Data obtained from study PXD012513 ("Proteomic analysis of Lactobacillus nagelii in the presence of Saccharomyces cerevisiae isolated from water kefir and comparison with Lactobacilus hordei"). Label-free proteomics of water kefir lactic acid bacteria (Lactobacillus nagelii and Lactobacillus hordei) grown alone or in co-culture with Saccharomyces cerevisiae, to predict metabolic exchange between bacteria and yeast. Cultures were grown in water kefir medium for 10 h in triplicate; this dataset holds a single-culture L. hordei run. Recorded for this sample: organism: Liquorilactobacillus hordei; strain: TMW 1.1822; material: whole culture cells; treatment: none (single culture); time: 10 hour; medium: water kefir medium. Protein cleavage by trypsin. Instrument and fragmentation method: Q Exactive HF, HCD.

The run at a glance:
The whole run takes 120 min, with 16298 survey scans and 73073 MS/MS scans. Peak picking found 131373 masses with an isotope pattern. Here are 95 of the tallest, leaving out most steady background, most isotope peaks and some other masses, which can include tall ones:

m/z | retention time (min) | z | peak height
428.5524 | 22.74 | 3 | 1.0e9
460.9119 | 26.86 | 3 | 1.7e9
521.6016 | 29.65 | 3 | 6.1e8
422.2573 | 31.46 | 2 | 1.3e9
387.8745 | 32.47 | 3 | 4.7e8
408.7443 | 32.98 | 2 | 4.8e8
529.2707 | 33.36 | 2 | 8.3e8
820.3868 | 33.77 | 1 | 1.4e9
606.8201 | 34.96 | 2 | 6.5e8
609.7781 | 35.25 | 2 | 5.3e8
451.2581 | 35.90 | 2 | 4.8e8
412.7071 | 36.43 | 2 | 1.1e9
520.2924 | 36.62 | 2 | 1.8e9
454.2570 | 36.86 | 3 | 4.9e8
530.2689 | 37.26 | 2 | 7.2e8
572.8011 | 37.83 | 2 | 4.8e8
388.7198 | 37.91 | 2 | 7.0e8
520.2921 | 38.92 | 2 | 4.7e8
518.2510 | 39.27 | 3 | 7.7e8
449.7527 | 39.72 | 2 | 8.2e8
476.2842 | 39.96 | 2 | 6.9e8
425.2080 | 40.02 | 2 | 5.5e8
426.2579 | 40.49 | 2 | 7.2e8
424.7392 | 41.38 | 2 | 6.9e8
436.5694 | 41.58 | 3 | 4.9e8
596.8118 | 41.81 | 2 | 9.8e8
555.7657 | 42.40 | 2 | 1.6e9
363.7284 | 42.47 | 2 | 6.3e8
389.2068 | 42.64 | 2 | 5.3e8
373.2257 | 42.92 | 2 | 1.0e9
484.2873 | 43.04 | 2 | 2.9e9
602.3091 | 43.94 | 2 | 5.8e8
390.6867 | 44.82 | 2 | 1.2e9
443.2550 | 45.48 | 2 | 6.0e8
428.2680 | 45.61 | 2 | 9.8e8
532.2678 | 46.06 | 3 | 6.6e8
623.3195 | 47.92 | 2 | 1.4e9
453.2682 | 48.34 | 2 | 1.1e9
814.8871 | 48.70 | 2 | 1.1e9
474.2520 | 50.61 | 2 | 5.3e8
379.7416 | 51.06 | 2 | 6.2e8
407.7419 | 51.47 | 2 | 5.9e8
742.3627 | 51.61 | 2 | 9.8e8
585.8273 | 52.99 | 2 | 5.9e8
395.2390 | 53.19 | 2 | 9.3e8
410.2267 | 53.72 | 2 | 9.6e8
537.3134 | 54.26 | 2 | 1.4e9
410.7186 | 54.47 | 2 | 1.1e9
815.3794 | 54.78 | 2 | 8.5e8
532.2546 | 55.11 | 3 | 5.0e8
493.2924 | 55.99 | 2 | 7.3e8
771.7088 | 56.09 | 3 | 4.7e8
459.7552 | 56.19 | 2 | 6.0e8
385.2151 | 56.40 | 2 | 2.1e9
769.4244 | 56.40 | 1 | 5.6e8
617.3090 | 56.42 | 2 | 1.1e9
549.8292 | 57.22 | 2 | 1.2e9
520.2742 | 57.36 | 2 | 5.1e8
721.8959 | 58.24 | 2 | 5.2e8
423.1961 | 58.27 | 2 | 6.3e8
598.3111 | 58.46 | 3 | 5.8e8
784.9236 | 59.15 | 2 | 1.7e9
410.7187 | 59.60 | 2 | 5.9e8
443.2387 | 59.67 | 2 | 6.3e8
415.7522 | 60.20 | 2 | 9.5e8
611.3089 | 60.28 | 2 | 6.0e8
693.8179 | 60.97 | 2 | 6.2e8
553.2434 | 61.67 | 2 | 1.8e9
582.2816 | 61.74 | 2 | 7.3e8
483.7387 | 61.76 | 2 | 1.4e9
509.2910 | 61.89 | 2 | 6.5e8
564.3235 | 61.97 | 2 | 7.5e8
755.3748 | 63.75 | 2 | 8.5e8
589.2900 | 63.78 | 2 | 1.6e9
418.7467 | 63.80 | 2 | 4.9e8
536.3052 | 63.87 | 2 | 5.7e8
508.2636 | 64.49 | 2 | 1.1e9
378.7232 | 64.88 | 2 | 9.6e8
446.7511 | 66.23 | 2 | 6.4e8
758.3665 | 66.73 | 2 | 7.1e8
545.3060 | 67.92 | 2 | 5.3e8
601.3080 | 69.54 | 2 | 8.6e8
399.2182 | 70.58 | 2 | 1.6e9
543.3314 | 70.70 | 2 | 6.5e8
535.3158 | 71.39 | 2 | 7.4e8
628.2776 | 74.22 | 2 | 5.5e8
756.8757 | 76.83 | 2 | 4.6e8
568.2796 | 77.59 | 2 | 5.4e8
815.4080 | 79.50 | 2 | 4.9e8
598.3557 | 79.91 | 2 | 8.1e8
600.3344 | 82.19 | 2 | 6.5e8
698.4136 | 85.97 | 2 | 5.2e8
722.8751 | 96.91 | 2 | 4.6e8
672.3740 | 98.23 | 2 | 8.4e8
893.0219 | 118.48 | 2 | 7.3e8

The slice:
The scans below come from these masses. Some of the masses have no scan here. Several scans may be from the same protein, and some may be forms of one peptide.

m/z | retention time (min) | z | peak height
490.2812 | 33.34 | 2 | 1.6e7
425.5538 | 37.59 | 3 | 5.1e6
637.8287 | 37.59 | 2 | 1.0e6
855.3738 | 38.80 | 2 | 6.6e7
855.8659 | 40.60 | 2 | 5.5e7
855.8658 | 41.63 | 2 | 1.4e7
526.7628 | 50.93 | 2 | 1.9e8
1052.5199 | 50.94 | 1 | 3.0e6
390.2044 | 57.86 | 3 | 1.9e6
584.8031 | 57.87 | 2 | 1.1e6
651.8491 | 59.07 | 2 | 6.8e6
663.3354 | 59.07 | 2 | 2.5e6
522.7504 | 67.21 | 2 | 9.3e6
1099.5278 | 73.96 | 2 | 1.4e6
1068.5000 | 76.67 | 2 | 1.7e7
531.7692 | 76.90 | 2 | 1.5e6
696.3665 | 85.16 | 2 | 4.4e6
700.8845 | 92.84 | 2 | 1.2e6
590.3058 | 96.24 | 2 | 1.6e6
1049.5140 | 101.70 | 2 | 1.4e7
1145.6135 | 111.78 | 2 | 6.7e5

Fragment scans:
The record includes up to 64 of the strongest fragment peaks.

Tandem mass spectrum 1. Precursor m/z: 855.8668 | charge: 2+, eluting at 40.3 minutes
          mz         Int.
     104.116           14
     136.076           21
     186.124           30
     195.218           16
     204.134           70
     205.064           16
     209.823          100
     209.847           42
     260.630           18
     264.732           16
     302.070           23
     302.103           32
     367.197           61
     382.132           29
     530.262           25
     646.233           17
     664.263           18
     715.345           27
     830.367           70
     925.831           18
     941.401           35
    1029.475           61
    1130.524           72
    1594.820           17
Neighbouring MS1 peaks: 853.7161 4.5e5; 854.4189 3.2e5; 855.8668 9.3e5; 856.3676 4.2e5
Sequence: ESGGSYTAQN[Deamidated]GQYYGK - 0.90
From: Peptidoglycan-binding protein LysM (BSQ49_02250, A0A3Q8CJR3, Liquorilactobacillus hordei)
Peak identities: imm Y = 136.076; y2-18 = 186.124; y2 = 204.134; y3 = 367.197; y4 = 530.262; b7-18 = 664.263; y6 = 715.345; y7 = 830.367; y8-17 = 941.401; y9 = 1029.475; y10 = 1130.524

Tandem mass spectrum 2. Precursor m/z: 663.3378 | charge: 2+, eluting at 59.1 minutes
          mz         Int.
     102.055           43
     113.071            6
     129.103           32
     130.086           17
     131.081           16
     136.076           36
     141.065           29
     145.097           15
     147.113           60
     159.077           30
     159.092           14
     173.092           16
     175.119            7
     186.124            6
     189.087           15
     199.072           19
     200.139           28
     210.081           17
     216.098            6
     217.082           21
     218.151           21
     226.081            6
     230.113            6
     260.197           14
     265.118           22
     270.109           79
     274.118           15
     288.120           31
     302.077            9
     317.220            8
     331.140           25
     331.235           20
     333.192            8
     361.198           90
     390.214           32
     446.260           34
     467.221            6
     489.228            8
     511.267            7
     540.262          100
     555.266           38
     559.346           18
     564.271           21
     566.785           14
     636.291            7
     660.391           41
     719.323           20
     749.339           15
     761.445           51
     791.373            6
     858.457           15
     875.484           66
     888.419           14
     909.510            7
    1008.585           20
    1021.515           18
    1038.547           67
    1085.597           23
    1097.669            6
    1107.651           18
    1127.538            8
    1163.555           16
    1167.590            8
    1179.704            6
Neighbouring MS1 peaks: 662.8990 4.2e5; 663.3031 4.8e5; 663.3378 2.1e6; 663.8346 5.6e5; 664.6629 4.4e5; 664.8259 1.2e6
Sequence: ASEYNTTIDAIK - 0.90
From: Peptidoglycan-binding protein LysM (BSQ49_02250, A0A3Q8CJR3, Liquorilactobacillus hordei)
Peak identities: imm E = 102.055; y1-18 = 129.103; y1-17 = 130.086; a2 = 131.081; imm Y = 136.076; b2-18 = 141.065; y1 = 147.113; b2 = 159.077; int(SE-28) = 189.087; int(SE-18) = 199.072; int(NT) = 216.098; int(SE) = 217.082; y2 = 260.197; b3-18 = 270.109; b3 = 288.120; y3 = 331.235; y4 = 446.260; y9-17^2 = 511.267; y5 = 559.346; y6 = 660.391; y7 = 761.445; y8-17 = 858.457; y8 = 875.484; y9-17 = 1021.515; y9 = 1038.547; y10 = 1167.590

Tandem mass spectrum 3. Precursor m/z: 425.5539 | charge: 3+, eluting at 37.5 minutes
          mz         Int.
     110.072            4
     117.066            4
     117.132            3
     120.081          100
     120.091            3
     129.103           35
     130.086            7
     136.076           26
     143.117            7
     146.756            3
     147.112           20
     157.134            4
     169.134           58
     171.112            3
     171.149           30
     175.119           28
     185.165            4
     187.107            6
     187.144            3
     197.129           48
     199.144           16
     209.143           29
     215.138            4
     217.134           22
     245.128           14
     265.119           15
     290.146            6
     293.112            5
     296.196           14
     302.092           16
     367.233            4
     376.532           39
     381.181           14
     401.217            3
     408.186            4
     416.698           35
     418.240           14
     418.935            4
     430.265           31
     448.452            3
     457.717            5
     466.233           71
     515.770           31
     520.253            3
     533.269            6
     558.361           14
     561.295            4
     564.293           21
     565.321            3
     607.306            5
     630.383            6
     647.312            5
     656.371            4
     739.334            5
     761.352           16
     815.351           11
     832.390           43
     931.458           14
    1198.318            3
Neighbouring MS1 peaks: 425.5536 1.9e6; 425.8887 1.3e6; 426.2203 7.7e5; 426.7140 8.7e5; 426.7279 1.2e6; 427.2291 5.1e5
Sequence: FPVVANNDKDR - 0.99
From: Hemolysin (BSQ49_00920, A0A3Q8CS11, Liquorilactobacillus hordei)
Peak identities: imm F = 120.081; int(VA-28) = 143.117; int(PV-28) = 169.134; int(VA) = 171.112; int(VV-28) = 171.149; y1 = 175.119; int(PV) = 197.129; int(VV) = 199.144; a2 = 217.134; b2 = 245.128; y2 = 290.146; int(PVV) = 296.196; int(PVVA) = 367.233; y10^3 = 376.532; y6^2 = 381.181; y3-17 = 401.217; y7-17^2 = 408.186; y7^2 = 416.698; y3 = 418.240; y8-17^2 = 457.717; y8^2 = 466.233; y9^2 = 515.770; y4 = 533.269; y10^2 = 564.293; y5 = 647.312; y6 = 761.352; y7 = 832.390; y8 = 931.458

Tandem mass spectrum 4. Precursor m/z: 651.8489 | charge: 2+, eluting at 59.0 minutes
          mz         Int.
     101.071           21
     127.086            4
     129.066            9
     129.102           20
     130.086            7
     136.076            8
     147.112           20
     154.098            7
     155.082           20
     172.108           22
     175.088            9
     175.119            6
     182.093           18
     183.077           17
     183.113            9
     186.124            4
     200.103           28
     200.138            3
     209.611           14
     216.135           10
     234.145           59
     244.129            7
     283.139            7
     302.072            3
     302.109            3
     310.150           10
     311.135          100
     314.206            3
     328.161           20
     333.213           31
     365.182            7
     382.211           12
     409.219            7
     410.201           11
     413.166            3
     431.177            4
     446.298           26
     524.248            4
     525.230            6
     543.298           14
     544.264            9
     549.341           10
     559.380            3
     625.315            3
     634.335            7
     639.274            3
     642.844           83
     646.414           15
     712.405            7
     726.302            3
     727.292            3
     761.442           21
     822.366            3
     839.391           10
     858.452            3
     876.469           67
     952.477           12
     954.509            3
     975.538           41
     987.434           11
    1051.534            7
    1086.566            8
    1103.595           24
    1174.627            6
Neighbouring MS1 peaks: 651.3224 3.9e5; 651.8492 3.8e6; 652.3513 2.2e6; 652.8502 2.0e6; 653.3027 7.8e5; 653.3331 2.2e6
Sequence: QAQVDDSILVSK - 0.99
From: Hemolysin (BSQ49_00920, A0A3Q8CS11, Liquorilactobacillus hordei)
Peak identities: a1 = 101.071; y1-18 = 129.102; y1-17 = 130.086; y1 = 147.112; a2 = 172.108; b2-18 = 182.093; b2-17 = 183.077; b2 = 200.103; y2-18 = 216.135; y2 = 234.145; b3-18 = 310.150; b3-17 = 311.135; int(SIL) = 314.206; b3 = 328.161; y3 = 333.213; b4-18 = 409.219; b4-17 = 410.201; int(DDSI) = 431.177; y4 = 446.298; b5-18 = 524.248; b5-17 = 525.230; y10-18^2 = 543.298; y5 = 559.380; b6-18 = 639.274; parent-18^2 = 642.844; y6 = 646.414; b7-18 = 726.302; b7-17 = 727.292; y7 = 761.442; b8-18 = 839.391; y8-18 = 858.452; y8 = 876.469; b9-18 = 952.477; y9 = 975.538; b10-18 = 1051.534; y10-17 = 1086.566; y10 = 1103.595; y11 = 1174.627

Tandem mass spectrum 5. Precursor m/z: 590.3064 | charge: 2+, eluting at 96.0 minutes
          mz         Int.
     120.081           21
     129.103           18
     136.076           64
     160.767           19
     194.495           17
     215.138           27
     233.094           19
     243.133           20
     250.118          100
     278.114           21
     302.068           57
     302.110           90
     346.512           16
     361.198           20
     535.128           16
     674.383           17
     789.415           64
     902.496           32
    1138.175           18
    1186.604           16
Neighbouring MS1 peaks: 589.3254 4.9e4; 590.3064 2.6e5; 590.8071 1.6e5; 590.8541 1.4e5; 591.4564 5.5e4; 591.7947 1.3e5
Sequence: NYIDWLEVK - 0.90
From: Hemolysin (BSQ49_00920, A0A3Q8CS11, Liquorilactobacillus hordei)
Peak identities: y1-18 = 129.103; imm Y = 136.076; int(LE-28) = 215.138; int(LE) = 243.133; a2 = 250.118; b2 = 278.114; y5 = 674.383; y6 = 789.415; y7 = 902.496

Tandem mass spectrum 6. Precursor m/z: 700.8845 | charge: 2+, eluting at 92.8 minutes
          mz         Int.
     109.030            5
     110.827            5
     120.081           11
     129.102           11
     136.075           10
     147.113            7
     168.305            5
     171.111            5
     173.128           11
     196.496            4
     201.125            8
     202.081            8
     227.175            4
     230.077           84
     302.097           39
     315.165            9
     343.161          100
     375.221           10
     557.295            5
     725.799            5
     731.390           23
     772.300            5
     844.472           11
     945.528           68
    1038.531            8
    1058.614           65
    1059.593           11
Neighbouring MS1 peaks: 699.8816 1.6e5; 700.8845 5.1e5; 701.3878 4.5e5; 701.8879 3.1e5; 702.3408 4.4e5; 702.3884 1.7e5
Sequence: NDIITIDQLDLK - 0.99
From: Hemolysin (BSQ49_00920, A0A3Q8CS11, Liquorilactobacillus hordei)
Peak identities: y1-18 = 129.102; y1 = 147.113; a2 = 202.081; int(II) = 227.175; b2 = 230.077; a3 = 315.165; b3 = 343.161; y3 = 375.221; b5 = 557.295; y6 = 731.390; y7 = 844.472; y8 = 945.528; y9 = 1058.614

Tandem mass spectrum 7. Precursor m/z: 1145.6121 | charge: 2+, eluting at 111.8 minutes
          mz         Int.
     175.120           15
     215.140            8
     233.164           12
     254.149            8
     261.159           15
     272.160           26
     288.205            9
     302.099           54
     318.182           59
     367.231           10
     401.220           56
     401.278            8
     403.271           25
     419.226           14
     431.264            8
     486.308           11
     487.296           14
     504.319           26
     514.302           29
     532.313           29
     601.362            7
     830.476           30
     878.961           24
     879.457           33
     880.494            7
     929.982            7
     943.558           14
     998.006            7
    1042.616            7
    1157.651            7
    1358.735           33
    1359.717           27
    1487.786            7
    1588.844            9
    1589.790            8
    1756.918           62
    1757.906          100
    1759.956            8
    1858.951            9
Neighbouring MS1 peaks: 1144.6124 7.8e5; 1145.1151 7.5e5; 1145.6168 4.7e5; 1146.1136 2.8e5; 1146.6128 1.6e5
Sequence: LFGLTPATESNDVLTQAEILR via the M+2 peak - 0.95
From: Hemolysin (BSQ49_00920, A0A3Q8CS11, Liquorilactobacillus hordei)
Peak identities: y1 = 175.120; int(LT) = 215.140; a2 = 233.164; int(GLT-18) = 254.149; b2 = 261.159; int(GLT) = 272.160; y2 = 288.205; b3 = 318.182; a4 = 403.271; b4 = 431.264; a5 = 504.319; b5-18 = 514.302; b5 = 532.313; y5 = 601.362; y7 = 830.476; y16^2 = 878.961; y16^2 isotope = 879.457; y8 = 943.558; y9 = 1042.616; y10 = 1157.651; y12 = 1358.735; y13 = 1487.786; y14 = 1588.844; y16 = 1756.918

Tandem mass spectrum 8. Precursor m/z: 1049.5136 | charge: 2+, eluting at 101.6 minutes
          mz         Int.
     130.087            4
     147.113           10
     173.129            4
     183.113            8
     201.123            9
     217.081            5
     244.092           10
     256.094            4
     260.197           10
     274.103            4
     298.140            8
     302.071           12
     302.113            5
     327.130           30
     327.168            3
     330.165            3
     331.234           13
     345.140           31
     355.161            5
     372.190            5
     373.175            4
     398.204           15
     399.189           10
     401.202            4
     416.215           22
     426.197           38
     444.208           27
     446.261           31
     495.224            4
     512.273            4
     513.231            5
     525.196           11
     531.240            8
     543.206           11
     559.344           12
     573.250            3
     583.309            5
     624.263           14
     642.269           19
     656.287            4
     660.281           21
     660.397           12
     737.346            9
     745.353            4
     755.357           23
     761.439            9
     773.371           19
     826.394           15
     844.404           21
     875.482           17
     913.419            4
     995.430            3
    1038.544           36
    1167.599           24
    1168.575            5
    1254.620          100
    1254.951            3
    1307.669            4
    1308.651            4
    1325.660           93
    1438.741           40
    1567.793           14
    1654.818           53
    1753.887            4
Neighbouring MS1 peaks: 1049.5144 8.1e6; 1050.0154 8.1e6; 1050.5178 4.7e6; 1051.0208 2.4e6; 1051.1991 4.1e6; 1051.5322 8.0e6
Against scan 2, the neutral mass is about 772.35 Da heavier. Recurring here: scan 2's y3, y4, y5, y6, y7, y8, y9 and y10.
Sequence: AGDTVSELASEYNTTIDAIK - 0.99
From: Peptidoglycan-binding protein LysM (BSQ49_02250, A0A3Q8CJR3, Liquorilactobacillus hordei)
Peak identities: y1-17 = 130.087; y1 = 147.113; int(TV-28) = 173.129; int(TV-18) = 183.113; int(TV) = 201.123; int(DT) = 217.081; b3 = 244.092; int(GDT-18) = 256.094; y2 = 260.197; int(GDT) = 274.103; b4-18 = 327.130; int(SEL) = 330.165; y3 = 331.234; b4 = 345.140; int(SELA) = 401.202; a5 = 416.215; b5-18 = 426.197; b5 = 444.208; y4 = 446.261; b6-18 = 513.231; b6 = 531.240; y5 = 559.344; b7-18 = 642.269; b7 = 660.281; y6 = 660.397; b8-18 = 755.357; y7 = 761.439; b8 = 773.371; b9-18 = 826.394; b9 = 844.404; y8 = 875.482; b10-18 = 913.419; y9 = 1038.544; y10 = 1167.599; y11 = 1254.620; y12 = 1325.660; y13 = 1438.741; y14 = 1567.793; y15 = 1654.818; y16 = 1753.887

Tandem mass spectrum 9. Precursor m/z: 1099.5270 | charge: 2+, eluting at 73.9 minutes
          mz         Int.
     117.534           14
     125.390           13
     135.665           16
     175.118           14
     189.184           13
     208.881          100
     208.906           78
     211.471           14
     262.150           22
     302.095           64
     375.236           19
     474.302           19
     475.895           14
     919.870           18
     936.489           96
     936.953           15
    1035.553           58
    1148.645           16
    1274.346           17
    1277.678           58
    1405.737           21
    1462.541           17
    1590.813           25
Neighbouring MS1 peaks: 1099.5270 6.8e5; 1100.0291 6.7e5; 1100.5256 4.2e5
Sequence: NGDYSAANQELVANNYVISR - 0.99
From: Peptidoglycan-binding protein LysM (BSQ49_02250, A0A3Q8CJR3, Liquorilactobacillus hordei)
Peak identities: y1 = 175.118; y2 = 262.150; y3 = 375.236; y4 = 474.302; y8 = 936.489; y9 = 1035.553; y10 = 1148.645; y11 = 1277.678; y12 = 1405.737; y14 = 1590.813

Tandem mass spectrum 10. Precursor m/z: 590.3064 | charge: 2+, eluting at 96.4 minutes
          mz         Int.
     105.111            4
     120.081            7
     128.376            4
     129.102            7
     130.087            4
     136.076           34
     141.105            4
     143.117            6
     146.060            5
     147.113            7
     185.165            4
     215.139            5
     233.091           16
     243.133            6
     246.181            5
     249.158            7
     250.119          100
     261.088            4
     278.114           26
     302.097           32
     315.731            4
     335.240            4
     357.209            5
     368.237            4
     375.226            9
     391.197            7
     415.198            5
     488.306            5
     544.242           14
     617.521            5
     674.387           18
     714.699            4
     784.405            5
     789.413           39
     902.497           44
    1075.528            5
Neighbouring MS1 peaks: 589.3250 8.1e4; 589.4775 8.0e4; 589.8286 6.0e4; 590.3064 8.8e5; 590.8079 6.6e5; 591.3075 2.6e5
The same precursor as scan 5 and at about the same time. The peaks in common include that scan's b2, y5, y6 and y7.
Sequence: NYIDWLEVK - 0.99
From: Hemolysin (BSQ49_00920, A0A3Q8CS11, Liquorilactobacillus hordei)
Peak identities: y1-18 = 129.102; y1-17 = 130.087; imm Y = 136.076; y1 = 147.113; int(LE-28) = 215.139; int(LE) = 243.133; y2 = 246.181; a2 = 250.119; b2-17 = 261.088; b2 = 278.114; y3-18 = 357.209; y3 = 375.226; b3 = 391.197; int(IDW) = 415.198; y4 = 488.306; int(DWLE) = 544.242; y5 = 674.387; y6 = 789.413; y7 = 902.497

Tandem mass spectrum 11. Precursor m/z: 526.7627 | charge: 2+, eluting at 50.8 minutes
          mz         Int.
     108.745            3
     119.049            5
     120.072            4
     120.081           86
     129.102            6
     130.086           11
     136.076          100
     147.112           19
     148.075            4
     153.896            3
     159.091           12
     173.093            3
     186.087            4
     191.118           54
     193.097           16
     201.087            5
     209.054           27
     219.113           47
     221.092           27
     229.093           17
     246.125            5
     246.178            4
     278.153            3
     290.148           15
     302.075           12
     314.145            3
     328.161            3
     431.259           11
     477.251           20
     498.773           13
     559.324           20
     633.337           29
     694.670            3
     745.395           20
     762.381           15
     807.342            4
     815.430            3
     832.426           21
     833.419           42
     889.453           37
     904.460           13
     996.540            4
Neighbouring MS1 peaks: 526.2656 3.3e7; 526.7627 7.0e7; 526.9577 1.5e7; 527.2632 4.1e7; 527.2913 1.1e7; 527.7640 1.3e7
Sequence: YGSWQNAVK - 0.99
From: Peptidoglycan-binding protein LysM (BSQ49_02250, A0A3Q8CJR3, Liquorilactobacillus hordei)
Peak identities: y1-18 = 129.102; y1-17 = 130.086; imm Y = 136.076; y1 = 147.112; imm W = 159.091; int(NA) = 186.087; a2 = 193.097; b2 = 221.092; y2 = 246.178; int(QNA) = 314.145; y4 = 431.259; y5 = 559.324; y6 = 745.395; b7 = 807.342; y7 = 832.426; y8 = 889.453

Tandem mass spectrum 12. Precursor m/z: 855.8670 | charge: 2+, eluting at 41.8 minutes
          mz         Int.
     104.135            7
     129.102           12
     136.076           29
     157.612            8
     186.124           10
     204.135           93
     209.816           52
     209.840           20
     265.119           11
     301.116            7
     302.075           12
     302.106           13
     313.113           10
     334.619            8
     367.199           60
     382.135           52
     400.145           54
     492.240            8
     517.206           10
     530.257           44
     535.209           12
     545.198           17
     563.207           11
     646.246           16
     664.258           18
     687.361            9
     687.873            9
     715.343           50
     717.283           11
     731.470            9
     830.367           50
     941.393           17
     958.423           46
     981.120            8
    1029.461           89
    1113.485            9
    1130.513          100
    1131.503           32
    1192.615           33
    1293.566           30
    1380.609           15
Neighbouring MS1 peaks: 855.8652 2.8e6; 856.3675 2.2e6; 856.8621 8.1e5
Same precursor as scan 1, but 2 min later. Recurring here: scan 1's y2, y3, y4, y6, y7, y9 and y10.
Sequence: ESGGSYTAQN[Deamidated]GQYYGK - 0.99
From: Peptidoglycan-binding protein LysM (BSQ49_02250, A0A3Q8CJR3, Liquorilactobacillus hordei)
Peak identities: y1-18 = 129.102; imm Y = 136.076; y2-18 = 186.124; y2 = 204.135; int(YT) = 265.119; int(QN[Deamidated]G) = 301.116; b4-18 = 313.113; y3 = 367.199; b5-18 = 400.145; y4 = 530.257; b6-18 = 563.207; b7-18 = 664.258; y6 = 715.343; y7 = 830.367; y8-17 = 941.393; y8 = 958.423; y9 = 1029.461; y10-17 = 1113.485; y10 = 1130.513; y11 = 1293.566; y12 = 1380.609

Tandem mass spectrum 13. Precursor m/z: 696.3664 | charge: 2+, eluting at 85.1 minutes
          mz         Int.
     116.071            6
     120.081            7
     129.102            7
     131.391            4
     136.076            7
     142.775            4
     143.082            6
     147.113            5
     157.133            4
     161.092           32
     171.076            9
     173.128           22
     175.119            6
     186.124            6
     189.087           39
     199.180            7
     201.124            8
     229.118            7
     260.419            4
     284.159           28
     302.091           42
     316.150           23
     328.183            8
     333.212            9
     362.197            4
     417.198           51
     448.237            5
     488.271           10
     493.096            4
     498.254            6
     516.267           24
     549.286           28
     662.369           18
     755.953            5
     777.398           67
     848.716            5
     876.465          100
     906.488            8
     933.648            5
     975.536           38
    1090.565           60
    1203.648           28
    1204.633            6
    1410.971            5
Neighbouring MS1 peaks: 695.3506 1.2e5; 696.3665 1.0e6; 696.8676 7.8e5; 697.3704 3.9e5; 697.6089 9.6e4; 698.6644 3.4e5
Sequence: TSLDVVDITDSVK - 0.99
From: Hemolysin (BSQ49_00920, A0A3Q8CS11, Liquorilactobacillus hordei)
Peak identities: y1-18 = 129.102; y1 = 147.113; a2 = 161.092; b2-18 = 171.076; int(SL-28) = 173.128; b2 = 189.087; int(SL) = 201.124; int(LD) = 229.118; b3-18 = 284.159; int(SLD) = 316.150; y3 = 333.212; b4 = 417.198; y4 = 448.237; y9^2 = 488.271; b5-18 = 498.254; b5 = 516.267; y5 = 549.286; y6 = 662.369; y7 = 777.398; y8 = 876.465; y9 = 975.536; y10 = 1090.565; y11 = 1203.648

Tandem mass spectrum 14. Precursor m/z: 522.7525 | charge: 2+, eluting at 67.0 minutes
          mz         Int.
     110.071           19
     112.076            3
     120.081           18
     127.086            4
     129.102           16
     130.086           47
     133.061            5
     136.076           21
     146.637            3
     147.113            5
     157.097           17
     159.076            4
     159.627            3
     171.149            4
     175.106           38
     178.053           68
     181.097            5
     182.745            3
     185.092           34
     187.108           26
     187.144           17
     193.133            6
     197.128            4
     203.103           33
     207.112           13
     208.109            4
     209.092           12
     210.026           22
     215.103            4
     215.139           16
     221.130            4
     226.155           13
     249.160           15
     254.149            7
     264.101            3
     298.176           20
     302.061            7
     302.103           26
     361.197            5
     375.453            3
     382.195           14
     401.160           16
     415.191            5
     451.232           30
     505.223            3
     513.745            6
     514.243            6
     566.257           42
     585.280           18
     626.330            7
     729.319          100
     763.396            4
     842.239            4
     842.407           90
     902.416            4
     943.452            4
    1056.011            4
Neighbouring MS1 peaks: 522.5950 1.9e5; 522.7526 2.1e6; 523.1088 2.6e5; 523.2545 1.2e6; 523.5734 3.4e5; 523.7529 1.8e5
Sequence: TTLYDFER - 0.99
From: Hemolysin (BSQ49_00920, A0A3Q8CS11, Liquorilactobacillus hordei)
Peak identities: imm F = 120.081; imm Y = 136.076; a2 = 175.106; b2-18 = 185.092; int(TL-28) = 187.144; int(TL-18) = 197.128; b2 = 203.103; int(TL) = 215.139; b3-18 = 298.176; y3 = 451.232; parent-18^2 = 513.745; parent-17^2 = 514.243; y4 = 566.257; y5 = 729.319; y6 = 842.407; y7 = 943.452

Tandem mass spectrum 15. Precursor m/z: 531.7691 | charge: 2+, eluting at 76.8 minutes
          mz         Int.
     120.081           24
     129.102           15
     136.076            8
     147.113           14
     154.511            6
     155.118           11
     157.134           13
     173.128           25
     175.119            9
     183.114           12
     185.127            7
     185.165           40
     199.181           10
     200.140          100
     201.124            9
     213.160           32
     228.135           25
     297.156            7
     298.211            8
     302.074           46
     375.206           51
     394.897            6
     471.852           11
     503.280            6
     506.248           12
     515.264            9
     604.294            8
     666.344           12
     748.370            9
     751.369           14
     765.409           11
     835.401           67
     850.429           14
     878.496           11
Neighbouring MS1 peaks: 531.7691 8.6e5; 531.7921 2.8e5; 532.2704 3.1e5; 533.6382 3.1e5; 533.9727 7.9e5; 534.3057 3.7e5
Sequence: NLSIEMPMK - 0.90
From: Hemolysin (BSQ49_00920, A0A3Q8CS11, Liquorilactobacillus hordei)
Peak identities: y1-18 = 129.102; y1 = 147.113; int(LS-28) = 173.128; int(LS-18) = 183.114; a2 = 200.140; int(LS) = 201.124; b2 = 228.135; b3-18 = 297.156; y3 = 375.206; y4 = 506.248; y6 = 748.370; y7 = 835.401

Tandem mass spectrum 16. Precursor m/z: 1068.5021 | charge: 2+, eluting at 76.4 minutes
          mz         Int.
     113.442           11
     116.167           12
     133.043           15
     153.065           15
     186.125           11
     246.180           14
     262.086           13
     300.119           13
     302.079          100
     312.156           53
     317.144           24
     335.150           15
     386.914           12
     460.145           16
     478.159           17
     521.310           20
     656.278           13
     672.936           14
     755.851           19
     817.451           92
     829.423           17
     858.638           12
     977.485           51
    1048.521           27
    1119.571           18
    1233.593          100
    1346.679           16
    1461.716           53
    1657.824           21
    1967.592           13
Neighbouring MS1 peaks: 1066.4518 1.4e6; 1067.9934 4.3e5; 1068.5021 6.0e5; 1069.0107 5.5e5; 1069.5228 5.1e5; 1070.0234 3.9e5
Sequence: unknown

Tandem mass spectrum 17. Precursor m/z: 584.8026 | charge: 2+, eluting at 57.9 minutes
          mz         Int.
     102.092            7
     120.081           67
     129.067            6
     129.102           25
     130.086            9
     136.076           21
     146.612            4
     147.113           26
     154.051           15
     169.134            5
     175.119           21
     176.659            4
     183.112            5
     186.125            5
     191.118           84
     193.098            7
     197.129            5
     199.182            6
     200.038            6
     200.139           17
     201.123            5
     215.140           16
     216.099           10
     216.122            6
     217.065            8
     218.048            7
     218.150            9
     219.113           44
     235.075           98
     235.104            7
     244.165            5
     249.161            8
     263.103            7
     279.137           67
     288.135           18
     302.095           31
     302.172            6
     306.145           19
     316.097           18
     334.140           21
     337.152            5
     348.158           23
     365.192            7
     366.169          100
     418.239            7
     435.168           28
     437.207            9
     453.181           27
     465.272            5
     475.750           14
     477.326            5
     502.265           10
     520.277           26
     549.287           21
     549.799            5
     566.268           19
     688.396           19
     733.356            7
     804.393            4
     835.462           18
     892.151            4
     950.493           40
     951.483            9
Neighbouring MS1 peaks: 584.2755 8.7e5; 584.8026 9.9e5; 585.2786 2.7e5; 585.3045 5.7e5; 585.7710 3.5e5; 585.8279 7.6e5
Sequence: AFDFNDKIAK - 0.99
From: Hemolysin (BSQ49_00920, A0A3Q8CS11, Liquorilactobacillus hordei)
Peak identities: imm F = 120.081; y1-18 = 129.102; y1-17 = 130.086; y1 = 147.113; a2 = 191.118; y2-18 = 200.139; y2-17 = 201.123; y2 = 218.150; b2 = 219.113; a3 = 306.145; b3 = 334.140; y7^2 = 418.239; y8^2 = 475.750; y9^2 = 549.287; y6 = 688.396; y7 = 835.462; y8 = 950.493

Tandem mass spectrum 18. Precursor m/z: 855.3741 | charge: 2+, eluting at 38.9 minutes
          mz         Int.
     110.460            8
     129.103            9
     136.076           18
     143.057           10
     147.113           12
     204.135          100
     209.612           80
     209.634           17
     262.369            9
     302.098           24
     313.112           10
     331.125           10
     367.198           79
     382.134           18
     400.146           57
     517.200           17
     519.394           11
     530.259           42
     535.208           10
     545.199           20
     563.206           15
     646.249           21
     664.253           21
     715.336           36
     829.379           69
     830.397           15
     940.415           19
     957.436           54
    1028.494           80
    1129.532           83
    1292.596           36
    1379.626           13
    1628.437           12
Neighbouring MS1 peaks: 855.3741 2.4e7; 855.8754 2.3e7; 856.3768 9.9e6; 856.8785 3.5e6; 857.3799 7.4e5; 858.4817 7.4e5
Against scan 1, this peptide measures about 0.99 Da lighter. Recurring here: scan 1's y2, y3, y4 and y6. Moved by the same mass: scan 1's y7 to 829.379, y9 to 1028.494, y10 to 1129.532.
Sequence: ESGGSYTAQNGQYYGK - 0.99
From: Peptidoglycan-binding protein LysM (BSQ49_02250, A0A3Q8CJR3, Liquorilactobacillus hordei)
Peak identities: y1-18 = 129.103; imm Y = 136.076; y1 = 147.113; y2 = 204.135; b4-18 = 313.112; b4 = 331.125; y3 = 367.198; b5-18 = 400.146; y4 = 530.259; b6-18 = 563.206; b7-18 = 664.253; y6 = 715.336; y7 = 829.379; y8-17 = 940.415; y8 = 957.436; y9 = 1028.494; y10 = 1129.532; y11 = 1292.596; y12 = 1379.626

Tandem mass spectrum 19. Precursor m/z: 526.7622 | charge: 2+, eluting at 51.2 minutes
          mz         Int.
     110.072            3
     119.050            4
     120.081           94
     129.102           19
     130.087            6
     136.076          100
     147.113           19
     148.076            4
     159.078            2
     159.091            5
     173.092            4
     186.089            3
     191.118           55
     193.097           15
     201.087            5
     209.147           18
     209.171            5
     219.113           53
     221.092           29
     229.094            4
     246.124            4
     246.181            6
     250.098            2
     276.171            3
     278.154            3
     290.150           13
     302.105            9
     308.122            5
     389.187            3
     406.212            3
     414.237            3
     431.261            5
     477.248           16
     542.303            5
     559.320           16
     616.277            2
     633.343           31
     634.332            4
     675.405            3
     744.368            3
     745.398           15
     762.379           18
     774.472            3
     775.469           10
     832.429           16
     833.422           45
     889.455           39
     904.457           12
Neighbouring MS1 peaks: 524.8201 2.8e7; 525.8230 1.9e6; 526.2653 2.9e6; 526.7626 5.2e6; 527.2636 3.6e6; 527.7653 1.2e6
Same precursor as scan 11 and at about the same time. Recurring here: scan 11's b2, y1, y2, y4, y5, y6, y7 and y8.
Sequence: YGSWQNAVK - 0.99
From: Peptidoglycan-binding protein LysM (BSQ49_02250, A0A3Q8CJR3, Liquorilactobacillus hordei)
Peak identities: y1-18 = 129.102; y1-17 = 130.087; imm Y = 136.076; y1 = 147.113; imm W = 159.091; a2 = 193.097; b2 = 221.092; y2 = 246.181; b3 = 308.122; y4-17 = 414.237; y4 = 431.261; y5 = 559.320; y6 = 745.398; y7 = 832.429; y8 = 889.455
Probable co-eluting peptide: FAAEGVAQMK (2+), giving b2 = 219.113; y2 = 278.154; b3 = 290.150; y3 = 406.212; y4 = 477.248; y7 = 762.379; y8 = 833.422; y9 = 904.457

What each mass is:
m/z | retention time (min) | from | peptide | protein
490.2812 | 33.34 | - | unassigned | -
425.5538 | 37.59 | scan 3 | FPVVANNDKDR | Hemolysin (A0A3Q8CS11)
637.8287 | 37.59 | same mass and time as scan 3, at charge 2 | FPVVANNDKDR | Hemolysin (A0A3Q8CS11)
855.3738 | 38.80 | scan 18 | ESGGSYTAQNGQYYGK | Peptidoglycan-binding protein LysM (A0A3Q8CJR3)
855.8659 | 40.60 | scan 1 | ESGGSYTAQN[Deamidated]GQYYGK | Peptidoglycan-binding protein LysM (A0A3Q8CJR3)
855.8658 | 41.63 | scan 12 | ESGGSYTAQN[Deamidated]GQYYGK | Peptidoglycan-binding protein LysM (A0A3Q8CJR3)
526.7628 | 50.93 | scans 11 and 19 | YGSWQNAVK | Peptidoglycan-binding protein LysM (A0A3Q8CJR3)
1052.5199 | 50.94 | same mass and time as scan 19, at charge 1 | YGSWQNAVK | Peptidoglycan-binding protein LysM (A0A3Q8CJR3)
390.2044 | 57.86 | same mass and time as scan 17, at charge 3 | AFDFNDKIAK | Hemolysin (A0A3Q8CS11)
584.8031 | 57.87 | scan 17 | AFDFNDKIAK | Hemolysin (A0A3Q8CS11)
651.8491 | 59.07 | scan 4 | QAQVDDSILVSK | Hemolysin (A0A3Q8CS11)
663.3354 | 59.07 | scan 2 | ASEYNTTIDAIK | Peptidoglycan-binding protein LysM (A0A3Q8CJR3)
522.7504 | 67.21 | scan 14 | TTLYDFER | Hemolysin (A0A3Q8CS11)
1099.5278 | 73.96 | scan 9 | NGDYSAANQELVANNYVISR | Peptidoglycan-binding protein LysM (A0A3Q8CJR3)
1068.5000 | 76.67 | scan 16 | unassigned | -
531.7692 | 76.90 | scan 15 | NLSIEMPMK | Hemolysin (A0A3Q8CS11)
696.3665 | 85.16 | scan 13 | TSLDVVDITDSVK | Hemolysin (A0A3Q8CS11)
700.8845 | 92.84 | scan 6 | NDIITIDQLDLK | Hemolysin (A0A3Q8CS11)
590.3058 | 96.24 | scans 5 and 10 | NYIDWLEVK | Hemolysin (A0A3Q8CS11)
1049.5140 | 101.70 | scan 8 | AGDTVSELASEYNTTIDAIK | Peptidoglycan-binding protein LysM (A0A3Q8CJR3)
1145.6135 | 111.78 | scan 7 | LFGLTPATESNDVLTQAEILR via the M+2 peak | Hemolysin (A0A3Q8CS11)

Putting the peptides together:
- Scans 1, 2, 8, 9, 11, 12, 18 and 19: 5 peptides of Peptidoglycan-binding protein LysM (BSQ49_02250, A0A3Q8CJR3, Liquorilactobacillus hordei). These scans cover residues 33-52, 149-164 and 173-201 of its 209 residues.
- Scans 3, 4, 5, 6, 7, 10, 13, 14, 15 and 17: 9 peptides of Hemolysin (BSQ49_00920, A0A3Q8CS11, Liquorilactobacillus hordei). These scans cover residues 132-140, 173-193, 215-224, 231-243, 257-267, 280-291, 372-379, 409-420 and 427-435 of its 448 residues.